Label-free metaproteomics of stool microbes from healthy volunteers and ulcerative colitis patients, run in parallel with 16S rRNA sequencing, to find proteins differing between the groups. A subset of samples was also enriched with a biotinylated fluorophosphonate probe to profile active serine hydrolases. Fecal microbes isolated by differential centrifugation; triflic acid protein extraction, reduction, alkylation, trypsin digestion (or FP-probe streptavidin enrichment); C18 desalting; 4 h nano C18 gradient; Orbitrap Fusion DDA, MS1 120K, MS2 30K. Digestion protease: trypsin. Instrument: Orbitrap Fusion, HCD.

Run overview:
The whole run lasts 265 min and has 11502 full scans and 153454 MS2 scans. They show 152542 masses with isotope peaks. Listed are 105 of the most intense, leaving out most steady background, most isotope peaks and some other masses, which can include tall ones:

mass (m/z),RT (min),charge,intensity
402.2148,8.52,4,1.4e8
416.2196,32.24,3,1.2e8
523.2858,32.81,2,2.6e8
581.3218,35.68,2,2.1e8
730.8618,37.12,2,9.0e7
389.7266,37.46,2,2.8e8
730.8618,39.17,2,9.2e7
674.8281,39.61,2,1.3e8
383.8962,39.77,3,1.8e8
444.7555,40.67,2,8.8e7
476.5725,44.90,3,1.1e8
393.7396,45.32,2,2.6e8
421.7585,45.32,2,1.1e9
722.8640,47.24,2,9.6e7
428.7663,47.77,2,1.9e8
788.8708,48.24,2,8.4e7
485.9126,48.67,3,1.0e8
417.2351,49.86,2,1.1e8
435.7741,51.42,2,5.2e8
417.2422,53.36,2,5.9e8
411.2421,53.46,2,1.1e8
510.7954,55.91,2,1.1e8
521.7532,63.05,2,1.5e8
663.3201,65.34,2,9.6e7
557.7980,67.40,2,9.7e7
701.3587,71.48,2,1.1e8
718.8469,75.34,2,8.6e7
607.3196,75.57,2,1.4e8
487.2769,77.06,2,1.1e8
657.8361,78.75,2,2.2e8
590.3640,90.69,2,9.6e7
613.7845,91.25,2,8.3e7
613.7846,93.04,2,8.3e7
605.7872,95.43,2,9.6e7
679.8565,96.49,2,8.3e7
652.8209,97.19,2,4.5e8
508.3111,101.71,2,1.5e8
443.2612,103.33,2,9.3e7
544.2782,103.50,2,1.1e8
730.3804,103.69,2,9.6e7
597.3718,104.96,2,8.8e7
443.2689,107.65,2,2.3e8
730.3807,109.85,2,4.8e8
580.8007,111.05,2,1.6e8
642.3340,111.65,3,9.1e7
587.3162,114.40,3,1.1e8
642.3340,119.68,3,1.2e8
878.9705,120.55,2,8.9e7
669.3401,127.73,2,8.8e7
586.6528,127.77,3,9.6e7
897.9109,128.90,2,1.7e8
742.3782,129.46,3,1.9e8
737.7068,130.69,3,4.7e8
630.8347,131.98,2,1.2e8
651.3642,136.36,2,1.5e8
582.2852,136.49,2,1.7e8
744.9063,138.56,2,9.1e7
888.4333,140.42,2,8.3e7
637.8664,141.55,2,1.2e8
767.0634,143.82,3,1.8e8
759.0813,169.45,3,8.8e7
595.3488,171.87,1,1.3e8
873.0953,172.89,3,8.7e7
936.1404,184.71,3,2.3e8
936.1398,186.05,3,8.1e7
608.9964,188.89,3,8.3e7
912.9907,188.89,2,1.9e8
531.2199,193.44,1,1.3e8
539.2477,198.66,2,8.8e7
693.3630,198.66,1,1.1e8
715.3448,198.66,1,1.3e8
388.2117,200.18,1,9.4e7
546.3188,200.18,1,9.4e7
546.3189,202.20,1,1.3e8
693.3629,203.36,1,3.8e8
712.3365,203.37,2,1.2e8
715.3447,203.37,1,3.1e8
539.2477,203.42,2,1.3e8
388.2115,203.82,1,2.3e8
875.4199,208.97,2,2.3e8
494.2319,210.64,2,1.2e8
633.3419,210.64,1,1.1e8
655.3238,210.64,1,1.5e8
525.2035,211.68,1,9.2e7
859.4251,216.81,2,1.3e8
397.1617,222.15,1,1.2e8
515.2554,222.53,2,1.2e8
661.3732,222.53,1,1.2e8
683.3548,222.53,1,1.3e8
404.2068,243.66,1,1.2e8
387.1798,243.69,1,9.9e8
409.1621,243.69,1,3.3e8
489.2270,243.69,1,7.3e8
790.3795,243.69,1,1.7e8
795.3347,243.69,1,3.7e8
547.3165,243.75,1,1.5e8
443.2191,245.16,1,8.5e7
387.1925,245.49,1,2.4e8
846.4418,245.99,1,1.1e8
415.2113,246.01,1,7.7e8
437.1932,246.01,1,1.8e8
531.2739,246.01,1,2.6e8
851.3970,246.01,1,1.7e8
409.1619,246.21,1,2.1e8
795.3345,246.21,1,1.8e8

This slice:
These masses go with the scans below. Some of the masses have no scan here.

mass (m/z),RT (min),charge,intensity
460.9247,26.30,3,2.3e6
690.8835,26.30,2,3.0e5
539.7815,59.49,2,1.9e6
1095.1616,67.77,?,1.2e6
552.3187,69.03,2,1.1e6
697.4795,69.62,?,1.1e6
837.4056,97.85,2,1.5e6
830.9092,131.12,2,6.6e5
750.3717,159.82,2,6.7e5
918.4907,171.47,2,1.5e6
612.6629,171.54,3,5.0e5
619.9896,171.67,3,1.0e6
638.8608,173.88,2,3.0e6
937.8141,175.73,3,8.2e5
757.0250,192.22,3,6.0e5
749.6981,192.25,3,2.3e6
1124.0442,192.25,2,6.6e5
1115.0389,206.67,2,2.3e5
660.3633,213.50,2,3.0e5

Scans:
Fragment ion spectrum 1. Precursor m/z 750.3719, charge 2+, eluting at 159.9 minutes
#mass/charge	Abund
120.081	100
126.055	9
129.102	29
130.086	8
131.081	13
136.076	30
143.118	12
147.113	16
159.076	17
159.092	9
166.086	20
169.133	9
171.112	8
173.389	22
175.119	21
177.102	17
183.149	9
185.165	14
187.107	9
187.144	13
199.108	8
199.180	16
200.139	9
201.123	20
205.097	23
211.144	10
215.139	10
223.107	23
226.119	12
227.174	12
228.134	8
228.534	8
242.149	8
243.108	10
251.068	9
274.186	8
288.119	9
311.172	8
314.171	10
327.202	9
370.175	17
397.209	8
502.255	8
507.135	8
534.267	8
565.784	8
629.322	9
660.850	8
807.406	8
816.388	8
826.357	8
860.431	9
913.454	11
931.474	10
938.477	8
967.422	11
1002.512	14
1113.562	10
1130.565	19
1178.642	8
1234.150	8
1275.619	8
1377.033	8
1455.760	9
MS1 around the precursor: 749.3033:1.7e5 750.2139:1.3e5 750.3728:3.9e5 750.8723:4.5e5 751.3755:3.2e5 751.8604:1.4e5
Matched peaks: 166.086: y1 +F; 223.107: y2 +G; 370.175: y3 +F; 159.076: b2 +SA; 288.119: b3 +E; 502.255: b5 +TL; 860.431: b8 +KET; 931.474: b9 +A; 1002.512: b10 +A; 1130.565: b11 +Q; 565.784: b11^2+; 205.097: y2-H2O; 913.454: b9-H2O; 131.081: a2; 120.081: immonium F
Peptide candidates:
  SAETLKETAAQFGF (99%)

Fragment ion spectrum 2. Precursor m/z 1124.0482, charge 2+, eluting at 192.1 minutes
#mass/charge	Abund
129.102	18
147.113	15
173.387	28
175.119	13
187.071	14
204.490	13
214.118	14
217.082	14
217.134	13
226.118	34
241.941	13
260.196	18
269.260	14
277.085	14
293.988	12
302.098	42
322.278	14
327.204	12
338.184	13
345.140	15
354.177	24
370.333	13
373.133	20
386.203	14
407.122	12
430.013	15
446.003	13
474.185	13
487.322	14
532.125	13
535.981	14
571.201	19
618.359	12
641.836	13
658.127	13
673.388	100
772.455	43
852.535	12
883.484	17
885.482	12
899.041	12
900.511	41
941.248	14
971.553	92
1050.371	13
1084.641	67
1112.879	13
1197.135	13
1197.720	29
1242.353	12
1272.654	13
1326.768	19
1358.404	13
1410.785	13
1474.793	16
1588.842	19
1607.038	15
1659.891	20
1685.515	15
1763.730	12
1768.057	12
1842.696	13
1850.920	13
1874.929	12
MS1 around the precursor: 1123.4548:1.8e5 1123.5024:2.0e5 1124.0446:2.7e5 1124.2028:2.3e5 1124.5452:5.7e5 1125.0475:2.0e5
Matched peaks: 147.113: y1 +K; 260.196: y2 +L; 487.322: y4 +NL; 673.388: y6 +GE; 772.455: y7 +V; 900.511: y8 +Q; 971.553: y9 +A; 1084.641: y10 +L; 1197.720: y11 +L; 1326.768: y12 +E; 1874.929: y17; 187.071: b2 +AD; 302.098: b3 +D; 373.133: b4 +A; 1050.371: b10; 129.102: y1-H2O; 883.484: y8-NH3; 571.201: b6-H2O; 345.140: a4; 217.082: internal-SE; 277.085: internal-M[+15.9949]E
Peptide candidates:
  ADDASEANM[+15.9949]ELLAQVGENLLK (99%)

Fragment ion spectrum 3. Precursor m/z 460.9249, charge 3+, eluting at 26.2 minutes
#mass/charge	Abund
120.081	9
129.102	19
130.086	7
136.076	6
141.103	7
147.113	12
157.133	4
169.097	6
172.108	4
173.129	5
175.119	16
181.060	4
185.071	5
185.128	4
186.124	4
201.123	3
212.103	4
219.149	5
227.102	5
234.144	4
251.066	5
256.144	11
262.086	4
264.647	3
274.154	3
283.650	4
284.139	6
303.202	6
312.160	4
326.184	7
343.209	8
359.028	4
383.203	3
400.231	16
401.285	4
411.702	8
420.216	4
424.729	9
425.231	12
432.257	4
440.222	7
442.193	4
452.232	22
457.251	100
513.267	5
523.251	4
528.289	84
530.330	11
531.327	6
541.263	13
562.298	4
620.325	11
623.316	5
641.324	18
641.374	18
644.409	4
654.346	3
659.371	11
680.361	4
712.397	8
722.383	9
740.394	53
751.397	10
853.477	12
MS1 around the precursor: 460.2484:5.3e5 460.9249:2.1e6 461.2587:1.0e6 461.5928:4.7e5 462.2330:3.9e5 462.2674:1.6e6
Matched peaks: 175.119: y1 +R; 343.209: y3 +PA; 172.108: y3^2+; 400.231: y4 +G; 457.251: y5 +G; 528.289: y6 +A; 264.647: y6^2+; 641.374: y7 +I; 169.097: b2 +PA; 641.324: b7; 740.394: b8 +V; 853.477: b9 +I; 326.184: y3-NH3; 383.203: y4-NH3; 440.222: y5-NH3; 283.650: b6-H2O^2+; 284.139: b6-NH3^2+; 623.316: b7-H2O; 312.160: b7-H2O^2+; 722.383: b8-H2O; 141.103: a2; 712.397: a8; 157.133: internal-IA-CO; 185.128: internal-IA; 212.103: internal-GGP
Peptide candidates:
  PAKEGTGVIAGGPAR (99%)

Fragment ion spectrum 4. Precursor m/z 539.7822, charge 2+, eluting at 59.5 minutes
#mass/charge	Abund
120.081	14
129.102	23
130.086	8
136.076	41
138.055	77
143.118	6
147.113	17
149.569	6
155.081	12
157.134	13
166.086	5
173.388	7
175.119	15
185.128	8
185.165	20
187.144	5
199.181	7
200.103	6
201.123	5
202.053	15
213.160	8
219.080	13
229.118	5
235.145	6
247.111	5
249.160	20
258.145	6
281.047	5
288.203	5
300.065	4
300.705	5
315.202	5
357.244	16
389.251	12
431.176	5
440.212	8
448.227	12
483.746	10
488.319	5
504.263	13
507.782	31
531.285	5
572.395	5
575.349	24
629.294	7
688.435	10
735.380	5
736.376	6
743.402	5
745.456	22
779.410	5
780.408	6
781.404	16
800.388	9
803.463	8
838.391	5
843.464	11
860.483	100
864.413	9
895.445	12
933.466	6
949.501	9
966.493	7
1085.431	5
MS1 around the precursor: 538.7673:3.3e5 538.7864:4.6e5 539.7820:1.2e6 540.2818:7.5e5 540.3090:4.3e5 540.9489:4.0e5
Matched peaks: 175.119: y1 +R; 288.203: y2 +I; 389.251: y3 +T; 488.319: y4 +V; 575.349: y5 +S; 688.435: y6 +L; 745.456: y7 +G; 860.483: y8 +D; 504.263: y9^2+ +M[+15.9949]; 219.080: b2 +AM[+15.9949]; 843.464: y8-NH3; 155.081: b2-CH4SO; 440.212: b5-CH4SO; 507.782: parent-CH4SO^2+; 258.145: internal-GLS
Peptide candidates:
  AM[+15.9949]DGLSVTIR (99%)

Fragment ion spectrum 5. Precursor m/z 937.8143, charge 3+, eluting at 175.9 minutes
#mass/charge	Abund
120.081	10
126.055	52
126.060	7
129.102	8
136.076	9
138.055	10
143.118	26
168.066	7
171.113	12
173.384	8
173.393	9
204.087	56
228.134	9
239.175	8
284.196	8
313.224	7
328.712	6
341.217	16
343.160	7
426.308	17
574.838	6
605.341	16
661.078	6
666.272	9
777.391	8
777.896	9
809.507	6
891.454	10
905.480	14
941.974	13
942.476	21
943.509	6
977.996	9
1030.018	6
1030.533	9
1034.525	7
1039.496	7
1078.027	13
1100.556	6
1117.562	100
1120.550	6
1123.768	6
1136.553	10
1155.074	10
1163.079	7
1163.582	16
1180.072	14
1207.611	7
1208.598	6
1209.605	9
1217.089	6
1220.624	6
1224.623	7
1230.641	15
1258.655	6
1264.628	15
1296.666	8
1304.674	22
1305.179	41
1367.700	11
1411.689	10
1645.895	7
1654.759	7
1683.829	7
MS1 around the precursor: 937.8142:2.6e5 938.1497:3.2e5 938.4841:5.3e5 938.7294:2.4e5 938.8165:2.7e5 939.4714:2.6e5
Matched peaks: 605.341: y5; 905.480: y8 +TAQ; 1117.562: y10 +PD; 1230.641: y11 +I; 1367.700: y12 +H; 777.391: y13^2+ +W; 891.454: y15^2+ +VE; 941.974: y16^2+ +T; 1034.525: y18^2+ +NA; 1264.628: y21^2+ +GLS[+203.0794]; 171.113: b2 +GL; 284.196: b3 +L; 341.217: b4 +G; 1030.533: b9; 1258.655: b11 +VE; 143.118: a2; 313.224: a4; 136.076: immonium Y; 777.896: y13^2+ M+1; 942.476: y16^2+ M+1
Peptide candidates:
  GLLGLS[+203.0794]NATVEWHIPDTAQPGIYR (40%)
  GLLGLSN[+203.0794]ATVEWHIPDTAQPGIYR (25%)
  none of these (35%)
Positional isomers that this scan does not fully resolve.

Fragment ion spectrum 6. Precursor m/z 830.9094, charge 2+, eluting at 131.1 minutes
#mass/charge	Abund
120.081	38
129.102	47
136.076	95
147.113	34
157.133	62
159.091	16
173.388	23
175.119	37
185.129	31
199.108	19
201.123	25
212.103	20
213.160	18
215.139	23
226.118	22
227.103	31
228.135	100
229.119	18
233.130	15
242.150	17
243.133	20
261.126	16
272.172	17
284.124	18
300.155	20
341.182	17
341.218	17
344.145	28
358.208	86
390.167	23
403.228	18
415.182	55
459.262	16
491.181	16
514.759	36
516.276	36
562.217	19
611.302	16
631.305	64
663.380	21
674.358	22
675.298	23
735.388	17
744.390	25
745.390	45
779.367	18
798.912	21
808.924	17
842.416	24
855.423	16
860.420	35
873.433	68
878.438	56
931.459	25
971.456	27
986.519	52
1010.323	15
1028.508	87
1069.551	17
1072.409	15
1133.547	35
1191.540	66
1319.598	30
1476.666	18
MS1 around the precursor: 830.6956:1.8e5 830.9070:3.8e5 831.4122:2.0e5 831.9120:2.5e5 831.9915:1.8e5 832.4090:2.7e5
Matched peaks: 147.113: y1 +K; 358.208: y3 +PN; 459.262: y4 +T; 516.276: y5 +G; 631.305: y6 +D; 744.390: y7 +L; 873.433: y8 +E; 986.519: y9 +I; 1133.547: y10 +M[+15.9949]; 1476.666: y13 +DDL; 185.129: b2 +AL; 300.155: b3 +D; 415.182: b4 +D; 675.298: b6 +LM[+15.9949]; 129.102: y1-H2O; 341.182: y3-NH3; 855.423: y8-H2O; 1069.551: y10-CH4SO; 611.302: b6-CH4SO; 157.133: a2; 798.912: parent-CH4SO^2+; 344.145: internal-LDD; 390.167: internal-M[+15.9949]IE; 491.181: internal-DDLM[+15.9949]
Peptide candidates:
  ALDDLM[+15.9949]IELDGTPNK (99%)

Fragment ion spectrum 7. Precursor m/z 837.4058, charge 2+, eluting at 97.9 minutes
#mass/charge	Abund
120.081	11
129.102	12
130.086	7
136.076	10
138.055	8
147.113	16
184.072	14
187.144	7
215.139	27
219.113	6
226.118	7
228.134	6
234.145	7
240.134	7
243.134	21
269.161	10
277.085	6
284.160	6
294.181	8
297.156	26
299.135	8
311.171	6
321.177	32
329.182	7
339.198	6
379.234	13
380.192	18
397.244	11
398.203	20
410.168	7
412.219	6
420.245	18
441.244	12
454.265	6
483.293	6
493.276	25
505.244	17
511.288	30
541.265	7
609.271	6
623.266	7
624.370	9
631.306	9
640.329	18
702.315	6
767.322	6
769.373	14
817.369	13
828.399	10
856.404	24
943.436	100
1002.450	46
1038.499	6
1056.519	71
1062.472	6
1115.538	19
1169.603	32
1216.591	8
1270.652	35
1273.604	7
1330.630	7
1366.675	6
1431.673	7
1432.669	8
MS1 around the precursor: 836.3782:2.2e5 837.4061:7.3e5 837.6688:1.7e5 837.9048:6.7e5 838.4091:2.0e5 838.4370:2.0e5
Matched peaks: 147.113: y1 +K; 294.181: y2 +F; 631.306: y5 +SSY; 817.369: y7 +AD; 1002.450: y9 +GQ; 1115.538: y10 +I; 1216.591: y11 +T; 1273.604: y12 +G; 1330.630: y13 +G; 1431.673: y14 +T; 243.134: b2 +LE; 129.102: y1-H2O; 130.086: y1-NH3; 541.265: b6-H2O; 215.139: a2; 828.399: parent-H2O^2+; 329.182: internal-GGTI; 120.081: immonium F; 136.076: immonium Y; 1432.669: y14 M+1
Peptide candidates:
  LETGGTIGQADSSYFK (99%)

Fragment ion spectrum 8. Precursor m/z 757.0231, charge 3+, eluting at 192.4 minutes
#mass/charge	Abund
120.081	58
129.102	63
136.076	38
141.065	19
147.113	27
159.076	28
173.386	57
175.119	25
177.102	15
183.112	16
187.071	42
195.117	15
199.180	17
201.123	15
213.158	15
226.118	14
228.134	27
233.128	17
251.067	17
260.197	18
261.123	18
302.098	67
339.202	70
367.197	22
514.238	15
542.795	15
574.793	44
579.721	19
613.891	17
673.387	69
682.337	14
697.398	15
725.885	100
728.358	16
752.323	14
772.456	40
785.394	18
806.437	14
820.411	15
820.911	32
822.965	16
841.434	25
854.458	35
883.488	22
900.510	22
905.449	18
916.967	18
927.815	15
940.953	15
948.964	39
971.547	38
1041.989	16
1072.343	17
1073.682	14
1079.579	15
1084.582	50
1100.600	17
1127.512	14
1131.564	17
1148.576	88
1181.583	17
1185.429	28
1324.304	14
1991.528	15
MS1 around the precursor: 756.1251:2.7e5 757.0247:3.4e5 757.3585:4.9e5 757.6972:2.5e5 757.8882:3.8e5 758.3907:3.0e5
Against scan 2, the neutral mass is about 21.97 Da heavier. The peaks in common include that scan's b2, b3, y1, y2, y6, y7, y8 and y9. Moved by the same mass: that scan's b10 to 1072.343.
Matched peaks: 147.113: y1 +K; 260.197: y2 +L; 673.387: y6; 772.456: y7 +V; 900.510: y8 +Q; 971.547: y9 +A; 905.449: y16^2+; 948.964: y17^2+ +S; 1041.989: y19^2+ +DA; 187.071: b2 +AD; 302.098: b3 +D; 1072.343: b10; 1185.429: b11 +L; 129.102: y1-H2O; 883.488: y8-NH3; 916.967: y17-CH4SO^2+; 159.076: a2
Peptide candidates:
  ADDASEANM[+15.9949]ELLAQVGENLLK, carrying a sodium ion in place of a proton (+21.982 Da) at an undetermined site (90%)

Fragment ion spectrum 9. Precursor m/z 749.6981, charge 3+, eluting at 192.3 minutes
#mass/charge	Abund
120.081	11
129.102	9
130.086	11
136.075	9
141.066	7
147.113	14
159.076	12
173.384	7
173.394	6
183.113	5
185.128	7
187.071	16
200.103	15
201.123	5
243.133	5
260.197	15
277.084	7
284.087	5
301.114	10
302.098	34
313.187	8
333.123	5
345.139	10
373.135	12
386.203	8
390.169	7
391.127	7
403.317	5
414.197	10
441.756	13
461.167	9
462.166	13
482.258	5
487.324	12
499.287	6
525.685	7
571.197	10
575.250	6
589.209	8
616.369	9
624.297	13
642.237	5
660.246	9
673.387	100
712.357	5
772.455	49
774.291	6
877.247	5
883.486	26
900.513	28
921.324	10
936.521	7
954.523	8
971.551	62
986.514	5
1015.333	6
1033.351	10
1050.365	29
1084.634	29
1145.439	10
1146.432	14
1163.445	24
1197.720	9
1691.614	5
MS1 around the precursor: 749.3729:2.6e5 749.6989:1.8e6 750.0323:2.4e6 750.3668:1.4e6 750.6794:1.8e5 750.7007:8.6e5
Same neutral mass as scan 2, at another charge and at about the same time. Recurring here: that scan's y2, y4, y6, y7, y8, y9, y10 and y11.
Matched peaks: 147.113: y1 +K; 260.197: y2 +L; 487.324: y4 +NL; 616.369: y5 +E; 673.387: y6 +G; 772.455: y7 +V; 900.513: y8 +Q; 971.551: y9 +A; 1084.634: y10 +L; 1197.720: y11 +L; 187.071: b2 +AD; 302.098: b3 +D; 373.135: b4 +A; 589.209: b6 +SE; 660.246: b7 +A; 774.291: b8 +N; 921.324: b9 +M[+15.9949]; 1050.365: b10 +E; 1163.445: b11 +L; 129.102: y1-H2O; 130.086: y1-NH3; 883.486: y8-NH3; 441.756: y8-H2O^2+; 954.523: y9-NH3; 284.087: b3-H2O; 571.197: b6-H2O; 642.237: b7-H2O; 1145.439: b11-H2O; 1146.432: b11-NH3; 159.076: a2; 345.139: a4; 185.128: internal-LA; 200.103: internal-AQ; 243.133: internal-EL; 277.084: internal-M[+15.9949]E; 301.114: internal-GEN; 313.187: internal-LAQ; 333.123: internal-ANM[+15.9949]; 390.169: internal-M[+15.9949]EL; 391.127: internal-NM[+15.9949]E; 414.197: internal-QVGE; 462.166: internal-EANM[+15.9949]
Peptide candidates:
  ADDASEANM[+15.9949]ELLAQVGENLLK (99%)

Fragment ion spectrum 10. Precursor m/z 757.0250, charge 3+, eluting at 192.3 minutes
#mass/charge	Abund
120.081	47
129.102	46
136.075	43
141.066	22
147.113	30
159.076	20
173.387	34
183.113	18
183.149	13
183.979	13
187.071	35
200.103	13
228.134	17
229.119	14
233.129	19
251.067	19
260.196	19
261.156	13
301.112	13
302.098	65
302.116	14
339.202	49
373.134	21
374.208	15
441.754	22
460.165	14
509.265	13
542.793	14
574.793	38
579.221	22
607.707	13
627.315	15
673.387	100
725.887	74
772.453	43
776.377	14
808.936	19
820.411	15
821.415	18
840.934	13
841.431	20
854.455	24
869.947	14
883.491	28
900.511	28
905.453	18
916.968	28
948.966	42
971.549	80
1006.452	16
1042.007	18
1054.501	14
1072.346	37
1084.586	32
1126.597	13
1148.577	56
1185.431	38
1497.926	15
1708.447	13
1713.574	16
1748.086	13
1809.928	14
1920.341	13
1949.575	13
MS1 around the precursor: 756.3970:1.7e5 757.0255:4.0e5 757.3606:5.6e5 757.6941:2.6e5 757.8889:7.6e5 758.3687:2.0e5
The same precursor as scan 8 and at about the same time. A modification may sit on another residue here, which would move the fragments between the two sites. Recurring here: scan 8's y2, y6, y7, y8, y9, y16^2+, y17^2+ and y19^2+.
Matched peaks: 147.113: y1 +K; 260.196: y2 +L; 673.387: y6; 772.453: y7 +V; 900.511: y8 +Q; 971.549: y9 +A; 840.934: y15^2+; 905.453: y16^2+ +E; 948.966: y17^2+ +S; 1042.007: y19^2+ +DA; 187.071: b2 +AD; 302.098: b3 +D; 373.134: b4 +A; 460.165: b5 +S; 1072.346: b10; 1185.431: b11 +L; 129.102: y1-H2O; 883.491: y8-NH3; 441.754: y8-H2O^2+; 808.936: y15-CH4SO^2+; 916.968: y17-CH4SO^2+; 159.076: a2; 200.103: internal-AQ; 228.134: internal-QV; 301.112: internal-GEN; 841.431: y15^2+ M+1
Peptide candidates:
  ADDASEANM[+15.9949]ELLAQVGENLLK plus a sodium ion in place of a proton (+21.982 Da), site not determined (90%)

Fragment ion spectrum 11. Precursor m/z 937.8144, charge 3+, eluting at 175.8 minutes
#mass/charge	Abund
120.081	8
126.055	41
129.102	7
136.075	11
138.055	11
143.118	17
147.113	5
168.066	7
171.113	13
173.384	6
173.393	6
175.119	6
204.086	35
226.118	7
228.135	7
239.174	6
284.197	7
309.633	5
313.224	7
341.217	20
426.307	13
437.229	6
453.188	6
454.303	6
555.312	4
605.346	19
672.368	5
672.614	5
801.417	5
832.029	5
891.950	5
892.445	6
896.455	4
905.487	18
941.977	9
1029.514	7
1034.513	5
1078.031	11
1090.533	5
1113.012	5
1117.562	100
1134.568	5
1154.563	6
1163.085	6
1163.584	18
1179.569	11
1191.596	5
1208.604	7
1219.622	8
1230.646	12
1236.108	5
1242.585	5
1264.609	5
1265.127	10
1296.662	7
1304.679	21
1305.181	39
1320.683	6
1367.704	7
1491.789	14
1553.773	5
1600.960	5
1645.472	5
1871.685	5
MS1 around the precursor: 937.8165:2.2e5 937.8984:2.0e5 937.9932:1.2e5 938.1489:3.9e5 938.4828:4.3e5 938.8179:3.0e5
Matched peaks: 175.119: y1 +R; 605.346: y5; 905.487: y8 +TAQ; 1117.562: y10 +PD; 1230.646: y11 +I; 1367.704: y12 +H; 1553.773: y13 +W; 941.977: y16^2+ +TVE; 1034.513: y18^2+ +NA; 1179.569: y19^2+ +S[+203.0794]; 1236.108: y20^2+ +L; 1264.609: y21^2+ +G; 171.113: b2 +GL; 284.197: b3 +L; 341.217: b4 +G; 454.303: b5 +L; 896.455: b15^2+; 143.118: a2; 313.224: a4; 426.307: a5; 226.118: internal-QP; 437.229: internal-WHI; 453.188: internal-EWH; 136.075: immonium Y
Peptide candidates:
  GLLGLS[+203.0794]NATVEWHIPDTAQPGIYR (70%)
  GLLGLSN[+203.0794]ATVEWHIPDTAQPGIYR (15%)
Positional isomers that this scan does not fully resolve.

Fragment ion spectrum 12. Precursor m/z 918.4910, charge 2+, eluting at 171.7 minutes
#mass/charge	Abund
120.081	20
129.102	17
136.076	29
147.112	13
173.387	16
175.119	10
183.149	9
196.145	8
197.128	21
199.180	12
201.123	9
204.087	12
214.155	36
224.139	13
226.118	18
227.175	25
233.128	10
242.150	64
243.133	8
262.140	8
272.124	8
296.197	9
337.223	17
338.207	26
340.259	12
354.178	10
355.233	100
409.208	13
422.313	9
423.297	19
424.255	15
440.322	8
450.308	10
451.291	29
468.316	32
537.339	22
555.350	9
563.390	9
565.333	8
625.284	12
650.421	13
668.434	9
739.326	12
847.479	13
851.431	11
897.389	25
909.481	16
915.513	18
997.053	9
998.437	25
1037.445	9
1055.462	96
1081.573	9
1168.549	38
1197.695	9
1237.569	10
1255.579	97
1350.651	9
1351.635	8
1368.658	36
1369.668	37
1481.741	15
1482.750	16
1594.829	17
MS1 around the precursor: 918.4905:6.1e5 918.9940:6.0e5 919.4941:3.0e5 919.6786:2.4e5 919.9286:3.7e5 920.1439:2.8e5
Matched peaks: 147.112: y1 +K; 262.140: y2 +D; 409.208: y3 +F; 625.284: y5 +SE; 739.326: y6 +N; 897.389: y8 +GT; 998.437: y9 +T; 1055.462: y10 +G; 1168.549: y11 +L; 1255.579: y12 +S; 1368.658: y13 +L; 1481.741: y14 +L; 1594.829: y15 +L; 242.150: b2 +QL; 355.233: b3 +L; 468.316: b4 +L; 668.434: b6 +LS; 129.102: y1-H2O; 1037.445: y10-H2O; 1237.569: y12-H2O; 1350.651: y13-H2O; 1351.635: y13-NH3; 224.139: b2-H2O; 337.223: b3-H2O; 338.207: b3-NH3; 450.308: b4-H2O; 451.291: b4-NH3; 563.390: b5-H2O; 650.421: b6-H2O; 214.155: a2; 440.322: a4; 909.481: parent-H2O^2+; 199.180: internal-LL-CO; 201.123: internal-LS; 227.175: internal-LL; 340.259: internal-LLL; 120.081: immonium F; 1369.668: y13 M+1; 1482.750: y14 M+1
Peptide candidates:
  QLLLLSLGTGTNSEFDK (99%)

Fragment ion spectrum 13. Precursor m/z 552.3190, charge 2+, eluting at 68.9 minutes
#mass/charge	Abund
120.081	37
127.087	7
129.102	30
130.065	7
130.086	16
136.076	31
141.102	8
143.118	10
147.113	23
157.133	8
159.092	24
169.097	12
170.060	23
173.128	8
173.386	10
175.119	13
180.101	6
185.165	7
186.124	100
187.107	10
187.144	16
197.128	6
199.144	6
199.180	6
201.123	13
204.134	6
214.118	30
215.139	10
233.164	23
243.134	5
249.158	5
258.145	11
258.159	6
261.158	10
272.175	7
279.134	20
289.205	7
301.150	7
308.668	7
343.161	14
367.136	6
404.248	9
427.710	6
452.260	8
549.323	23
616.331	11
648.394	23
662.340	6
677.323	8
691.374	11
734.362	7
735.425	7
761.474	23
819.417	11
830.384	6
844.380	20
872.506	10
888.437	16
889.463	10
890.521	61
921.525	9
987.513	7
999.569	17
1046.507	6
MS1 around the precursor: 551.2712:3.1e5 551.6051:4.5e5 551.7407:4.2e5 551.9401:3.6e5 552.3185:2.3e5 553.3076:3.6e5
Matched peaks: 147.113: y1 +K; 549.323: y5; 648.394: y6 +V; 761.474: y7 +L; 890.521: y8 +E; 214.118: b2 +NV; 343.161: b3 +E; 129.102: y1-H2O; 130.086: y1-NH3; 872.506: y8-H2O; 186.124: a2
Peptide candidates:
  NVELVTSTLK (99%)

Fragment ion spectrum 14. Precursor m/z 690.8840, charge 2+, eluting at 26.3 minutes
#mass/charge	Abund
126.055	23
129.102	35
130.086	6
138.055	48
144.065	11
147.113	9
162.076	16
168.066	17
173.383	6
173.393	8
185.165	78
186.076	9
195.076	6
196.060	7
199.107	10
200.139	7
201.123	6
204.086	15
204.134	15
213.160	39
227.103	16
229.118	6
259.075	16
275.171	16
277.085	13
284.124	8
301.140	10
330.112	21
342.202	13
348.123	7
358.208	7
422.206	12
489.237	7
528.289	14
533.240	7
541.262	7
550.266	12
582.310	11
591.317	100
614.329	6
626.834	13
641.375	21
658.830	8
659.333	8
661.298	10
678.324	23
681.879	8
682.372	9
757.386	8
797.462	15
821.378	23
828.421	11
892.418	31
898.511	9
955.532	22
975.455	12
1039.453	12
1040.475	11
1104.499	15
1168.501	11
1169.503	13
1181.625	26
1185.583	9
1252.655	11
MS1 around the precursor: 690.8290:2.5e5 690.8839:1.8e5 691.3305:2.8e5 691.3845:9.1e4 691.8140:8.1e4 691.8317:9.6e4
Matched peaks: 528.289: y6; 641.375: y7 +I; 797.462: y9 +GV; 898.511: y10 +T; 955.532: y11 +G; 681.879: parent-H2O^2+; 682.372: parent-NH3^2+
Peptide candidates:
  PAKEGTGVIAGGPAR (85%)
  none of these (15%)

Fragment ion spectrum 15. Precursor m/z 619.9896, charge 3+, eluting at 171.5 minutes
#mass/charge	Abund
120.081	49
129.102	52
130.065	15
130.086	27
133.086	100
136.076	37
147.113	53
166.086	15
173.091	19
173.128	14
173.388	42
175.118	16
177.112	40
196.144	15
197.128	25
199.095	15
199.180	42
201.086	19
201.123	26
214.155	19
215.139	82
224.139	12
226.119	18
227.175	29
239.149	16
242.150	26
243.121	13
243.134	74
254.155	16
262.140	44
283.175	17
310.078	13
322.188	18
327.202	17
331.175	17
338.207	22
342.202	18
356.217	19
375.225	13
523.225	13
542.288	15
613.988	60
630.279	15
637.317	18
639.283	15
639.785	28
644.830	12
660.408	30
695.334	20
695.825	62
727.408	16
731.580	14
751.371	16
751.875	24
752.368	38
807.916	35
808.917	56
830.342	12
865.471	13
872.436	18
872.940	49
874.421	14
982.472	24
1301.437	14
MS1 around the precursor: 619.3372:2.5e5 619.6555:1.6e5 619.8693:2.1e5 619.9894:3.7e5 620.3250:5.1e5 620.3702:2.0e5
Matched peaks: 147.113: y1 +K; 262.140: y2 +D; 639.283: y12^2+; 695.825: y13^2+ +L; 752.368: y14^2+ +L; 808.917: y15^2+ +L; 242.150: b2 +QL; 129.102: y1-H2O; 130.086: y1-NH3; 630.279: y12-H2O^2+; 224.139: b2-H2O; 338.207: b3-NH3; 214.155: a2; 613.988: parent-H2O^3+; 120.081: immonium F
Peptide candidates:
  QLLLLSLGTGTNSEFDK and a sodium ion in place of a proton (+21.982 Da), position not fixed by the fragments (40%)
  none of these (60%)

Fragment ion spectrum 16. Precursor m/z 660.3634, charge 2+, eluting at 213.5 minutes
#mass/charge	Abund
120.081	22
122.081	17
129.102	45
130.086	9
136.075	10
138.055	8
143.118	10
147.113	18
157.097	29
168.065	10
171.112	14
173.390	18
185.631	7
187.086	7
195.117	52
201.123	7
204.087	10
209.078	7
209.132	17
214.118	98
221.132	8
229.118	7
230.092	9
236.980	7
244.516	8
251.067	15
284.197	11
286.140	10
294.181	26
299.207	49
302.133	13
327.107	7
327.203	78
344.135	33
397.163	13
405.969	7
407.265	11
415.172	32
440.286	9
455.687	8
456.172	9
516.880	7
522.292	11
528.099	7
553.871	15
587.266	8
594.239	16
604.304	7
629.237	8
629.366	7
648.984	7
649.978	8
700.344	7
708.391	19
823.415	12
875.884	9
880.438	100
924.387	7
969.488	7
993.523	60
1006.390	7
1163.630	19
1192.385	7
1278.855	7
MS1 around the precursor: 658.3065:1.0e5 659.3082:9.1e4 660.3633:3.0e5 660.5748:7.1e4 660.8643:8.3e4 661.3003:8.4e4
Matched peaks: 147.113: y1 +K; 294.181: y2 +F; 407.265: y3 +I; 522.292: y4 +D; 708.391: y6 +SV; 823.415: y7 +D; 880.438: y8 +G; 993.523: y9 +L; 1163.630: y11 +GL; 157.097: b1 +[+43.0058]-L; 214.118: b2 +G; 327.203: b3 +L; 440.286: b4 +L; 130.086: y1-NH3; 129.102: a1; 299.207: a3; 143.118: internal-GL-CO; 171.112: internal-GL; 201.123: internal-DI-CO; 229.118: internal-DI; 284.197: internal-GLL; 286.140: internal-LGD; 302.133: internal-DSV; 120.081: immonium F
Peptide candidates:
  [+43.0058]-LGLLGDSVDIFK (90%)

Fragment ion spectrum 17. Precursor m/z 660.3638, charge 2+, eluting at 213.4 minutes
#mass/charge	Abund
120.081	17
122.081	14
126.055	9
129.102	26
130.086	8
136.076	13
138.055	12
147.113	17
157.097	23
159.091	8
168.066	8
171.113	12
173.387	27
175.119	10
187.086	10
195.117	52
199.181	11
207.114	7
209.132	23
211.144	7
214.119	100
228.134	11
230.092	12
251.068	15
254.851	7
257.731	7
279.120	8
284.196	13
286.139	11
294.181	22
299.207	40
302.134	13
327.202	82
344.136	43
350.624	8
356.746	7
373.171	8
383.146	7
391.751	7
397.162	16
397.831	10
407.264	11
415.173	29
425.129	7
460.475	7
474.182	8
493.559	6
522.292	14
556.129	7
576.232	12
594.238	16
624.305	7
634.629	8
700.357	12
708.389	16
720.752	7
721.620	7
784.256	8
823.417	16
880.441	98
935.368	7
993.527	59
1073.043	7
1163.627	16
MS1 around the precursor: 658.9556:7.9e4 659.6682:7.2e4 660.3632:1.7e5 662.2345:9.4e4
The same precursor as scan 16 and at about the same time. Shared peaks include that scan's y2, y3, y4, y6, y7, y8, y9 and y11.
Matched peaks: 147.113: y1 +K; 294.181: y2 +F; 407.264: y3 +I; 522.292: y4 +D; 708.389: y6 +SV; 823.417: y7 +D; 880.441: y8 +G; 993.527: y9 +L; 1163.627: y11 +GL; 157.097: b1 +[+43.0058]-L; 214.119: b2 +G; 327.202: b3 +L; 130.086: y1-NH3; 129.102: a1; 299.207: a3; 171.113: internal-GL; 284.196: internal-GLL; 286.139: internal-LGD; 302.134: internal-DSV; 373.171: internal-LGDS; 120.081: immonium F
Peptide candidates:
  [+43.0058]-LGLLGDSVDIFK (90%)

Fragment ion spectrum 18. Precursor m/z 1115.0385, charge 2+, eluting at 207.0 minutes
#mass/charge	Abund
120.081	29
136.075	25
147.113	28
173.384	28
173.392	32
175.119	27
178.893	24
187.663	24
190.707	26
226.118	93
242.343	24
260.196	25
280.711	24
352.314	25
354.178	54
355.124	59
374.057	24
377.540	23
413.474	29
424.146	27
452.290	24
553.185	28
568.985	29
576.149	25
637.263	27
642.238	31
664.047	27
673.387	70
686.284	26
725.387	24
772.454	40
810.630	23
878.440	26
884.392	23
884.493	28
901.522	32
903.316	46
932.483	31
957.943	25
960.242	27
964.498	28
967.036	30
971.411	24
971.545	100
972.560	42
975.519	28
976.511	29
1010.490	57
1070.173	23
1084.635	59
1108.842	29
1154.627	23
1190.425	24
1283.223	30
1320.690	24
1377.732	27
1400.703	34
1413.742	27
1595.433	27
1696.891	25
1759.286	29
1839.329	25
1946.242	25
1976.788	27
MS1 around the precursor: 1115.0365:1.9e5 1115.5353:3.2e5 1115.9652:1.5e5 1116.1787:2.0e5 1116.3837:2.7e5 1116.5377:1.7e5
Matched peaks: 147.113: y1 +K; 260.196: y2 +L; 673.387: y6; 772.454: y7 +V; 971.545: y9 +AQ; 1084.635: y10 +L; 355.124: b4; 642.238: b7 +SEA; 903.316: b9 +NM[+15.9949]; 964.498: y18-H2O^2+; 424.146: b5-H2O; 553.185: b6-H2O
Peptide candidates:
  AD[-18.0106]DASEANM[+15.9949]ELLAQVGENLLK (20%)
  ADD[-18.0106]ASEANM[+15.9949]ELLAQVGENLLK (20%)
  none of these (60%)
Positional isomers that this scan does not fully resolve.

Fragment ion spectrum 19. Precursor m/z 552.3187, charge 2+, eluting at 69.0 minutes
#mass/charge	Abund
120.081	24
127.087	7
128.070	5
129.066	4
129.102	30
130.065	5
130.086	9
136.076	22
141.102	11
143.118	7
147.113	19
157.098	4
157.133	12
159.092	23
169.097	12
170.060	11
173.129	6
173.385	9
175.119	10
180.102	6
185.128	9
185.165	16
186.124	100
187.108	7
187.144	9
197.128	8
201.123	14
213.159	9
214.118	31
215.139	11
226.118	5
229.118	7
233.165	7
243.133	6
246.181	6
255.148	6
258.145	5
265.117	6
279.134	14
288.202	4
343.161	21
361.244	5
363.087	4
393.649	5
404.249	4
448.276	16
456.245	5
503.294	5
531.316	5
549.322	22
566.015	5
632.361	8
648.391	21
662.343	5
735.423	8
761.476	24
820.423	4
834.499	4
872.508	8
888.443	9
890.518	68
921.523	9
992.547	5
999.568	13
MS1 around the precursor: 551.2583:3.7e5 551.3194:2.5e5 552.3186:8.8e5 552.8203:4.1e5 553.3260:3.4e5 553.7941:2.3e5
Same precursor as scan 13 and at about the same time. The peaks in common include scan 13's b2, b3, y1, y5, y6, y7 and y8.
Matched peaks: 147.113: y1 +K; 361.244: y3 +TL; 448.276: y4 +S; 549.322: y5 +T; 648.391: y6 +V; 761.476: y7 +L; 890.518: y8 +E; 214.118: b2 +NV; 343.161: b3 +E; 456.245: b4 +L; 129.102: y1-H2O; 130.086: y1-NH3; 531.316: y5-H2O; 872.508: y8-H2O; 186.124: a2; 173.129: internal-VT-CO; 185.165: internal-LV-CO; 187.144: internal-TL-CO; 197.128: internal-TL-H2O; 201.123: internal-VT; 213.159: internal-LV; 215.139: internal-TL; 229.118: internal-VE; 243.133: internal-EL
Peptide candidates:
  NVELVTSTLK (99%)

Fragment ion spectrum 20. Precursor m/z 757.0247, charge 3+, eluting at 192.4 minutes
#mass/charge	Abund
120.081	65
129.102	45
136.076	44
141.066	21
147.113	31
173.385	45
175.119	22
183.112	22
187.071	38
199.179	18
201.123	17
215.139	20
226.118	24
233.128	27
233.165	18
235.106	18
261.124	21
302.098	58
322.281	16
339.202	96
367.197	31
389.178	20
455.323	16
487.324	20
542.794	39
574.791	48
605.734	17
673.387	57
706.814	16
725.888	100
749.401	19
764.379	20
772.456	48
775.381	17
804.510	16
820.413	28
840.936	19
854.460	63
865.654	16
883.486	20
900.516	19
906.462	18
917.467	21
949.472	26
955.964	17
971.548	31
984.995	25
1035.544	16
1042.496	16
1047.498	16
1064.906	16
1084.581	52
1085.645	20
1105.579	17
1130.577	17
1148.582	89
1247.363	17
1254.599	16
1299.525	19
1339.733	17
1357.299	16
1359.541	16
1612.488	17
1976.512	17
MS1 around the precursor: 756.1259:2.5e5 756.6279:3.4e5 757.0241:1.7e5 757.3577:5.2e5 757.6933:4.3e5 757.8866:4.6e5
Matched peaks: 147.113: y1 +K; 487.324: y4 +NLL; 673.387: y6 +GE; 772.456: y7 +V; 900.516: y8 +Q; 971.548: y9 +A; 840.936: y15^2+; 187.071: b2 +AD; 302.098: b3 +D; 129.102: y1-H2O; 883.486: y8-NH3
Peptide candidates:
  ADDASEANM[+15.9949]ELLAQVGENLLK plus a sodium ion in place of a proton (+21.982 Da), site not determined (40%)
  none of these (60%)

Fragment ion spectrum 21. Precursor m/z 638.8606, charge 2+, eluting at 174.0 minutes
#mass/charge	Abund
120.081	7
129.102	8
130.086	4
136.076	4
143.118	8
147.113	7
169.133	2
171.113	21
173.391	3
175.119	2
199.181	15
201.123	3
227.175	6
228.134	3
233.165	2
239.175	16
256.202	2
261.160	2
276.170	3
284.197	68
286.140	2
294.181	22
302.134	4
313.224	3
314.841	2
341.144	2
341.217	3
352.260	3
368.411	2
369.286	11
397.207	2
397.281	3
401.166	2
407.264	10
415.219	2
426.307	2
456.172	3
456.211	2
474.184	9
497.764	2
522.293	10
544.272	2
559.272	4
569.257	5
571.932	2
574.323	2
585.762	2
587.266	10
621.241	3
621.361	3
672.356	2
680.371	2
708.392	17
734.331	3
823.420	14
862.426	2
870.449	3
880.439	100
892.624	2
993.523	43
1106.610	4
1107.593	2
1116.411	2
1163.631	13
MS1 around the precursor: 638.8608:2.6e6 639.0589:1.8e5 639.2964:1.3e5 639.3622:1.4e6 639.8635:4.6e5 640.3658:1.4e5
Compared with scan 16, this peptide measures about 43.01 Da lighter. The peaks in common include that scan's y2, y3, y4, y6, y7, y8, y9 and y11. Shifted by that mass: that scan's b2 to 171.113, b3 to 284.197, b4 to 397.281.
Matched peaks: 147.113: y1 +K; 294.181: y2 +F; 407.264: y3 +I; 522.293: y4 +D; 621.361: y5 +V; 708.392: y6 +S; 823.420: y7 +D; 880.439: y8 +G; 993.523: y9 +L; 1106.610: y10 +L; 1163.631: y11 +G; 171.113: b2 +LG; 284.197: b3 +L; 397.281: b4 +L; 870.449: b9; 129.102: y1-H2O; 130.086: y1-NH3; 276.170: y2-H2O; 862.426: y8-H2O; 143.118: a2; 256.202: a3; 369.286: a4; 199.181: internal-LL-CO; 227.175: internal-LL; 233.165: internal-IF-CO; 261.160: internal-IF; 286.140: internal-LGD; 302.134: internal-DSV; 341.217: internal-GLLG; 415.219: internal-SVDI; 120.081: immonium F
Peptide candidates:
  LGLLGDSVDIFK (99%)

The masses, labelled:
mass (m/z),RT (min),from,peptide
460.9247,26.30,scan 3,PAKEGTGVIAGGPAR
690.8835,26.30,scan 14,PAKEGTGVIAGGPAR
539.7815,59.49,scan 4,AM[+15.9949]DGLSVTIR
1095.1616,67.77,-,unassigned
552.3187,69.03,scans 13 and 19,NVELVTSTLK
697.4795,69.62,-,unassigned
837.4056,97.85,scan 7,LETGGTIGQADSSYFK
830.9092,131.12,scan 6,ALDDLM[+15.9949]IELDGTPNK
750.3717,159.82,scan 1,SAETLKETAAQFGF
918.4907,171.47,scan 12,QLLLLSLGTGTNSEFDK
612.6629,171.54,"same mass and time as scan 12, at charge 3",QLLLLSLGTGTNSEFDK
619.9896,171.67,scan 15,"QLLLLSLGTGTNSEFDK and a sodium ion in place of a proton (+21.982 Da), position not fixed by the fragments (only a guess)"
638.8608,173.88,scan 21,LGLLGDSVDIFK
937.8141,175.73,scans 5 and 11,GLLGLS[+203.0794]NATVEWHIPDTAQPGIYR (site uncertain)
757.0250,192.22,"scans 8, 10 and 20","ADDASEANM[+15.9949]ELLAQVGENLLK and a sodium ion in place of a proton (+21.982 Da), position not fixed by the fragments"
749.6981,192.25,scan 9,ADDASEANM[+15.9949]ELLAQVGENLLK
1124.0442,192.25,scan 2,ADDASEANM[+15.9949]ELLAQVGENLLK
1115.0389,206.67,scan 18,AD[-18.0106]DASEANM[+15.9949]ELLAQVGENLLK (only a guess)
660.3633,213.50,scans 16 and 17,[+43.0058]-LGLLGDSVDIFK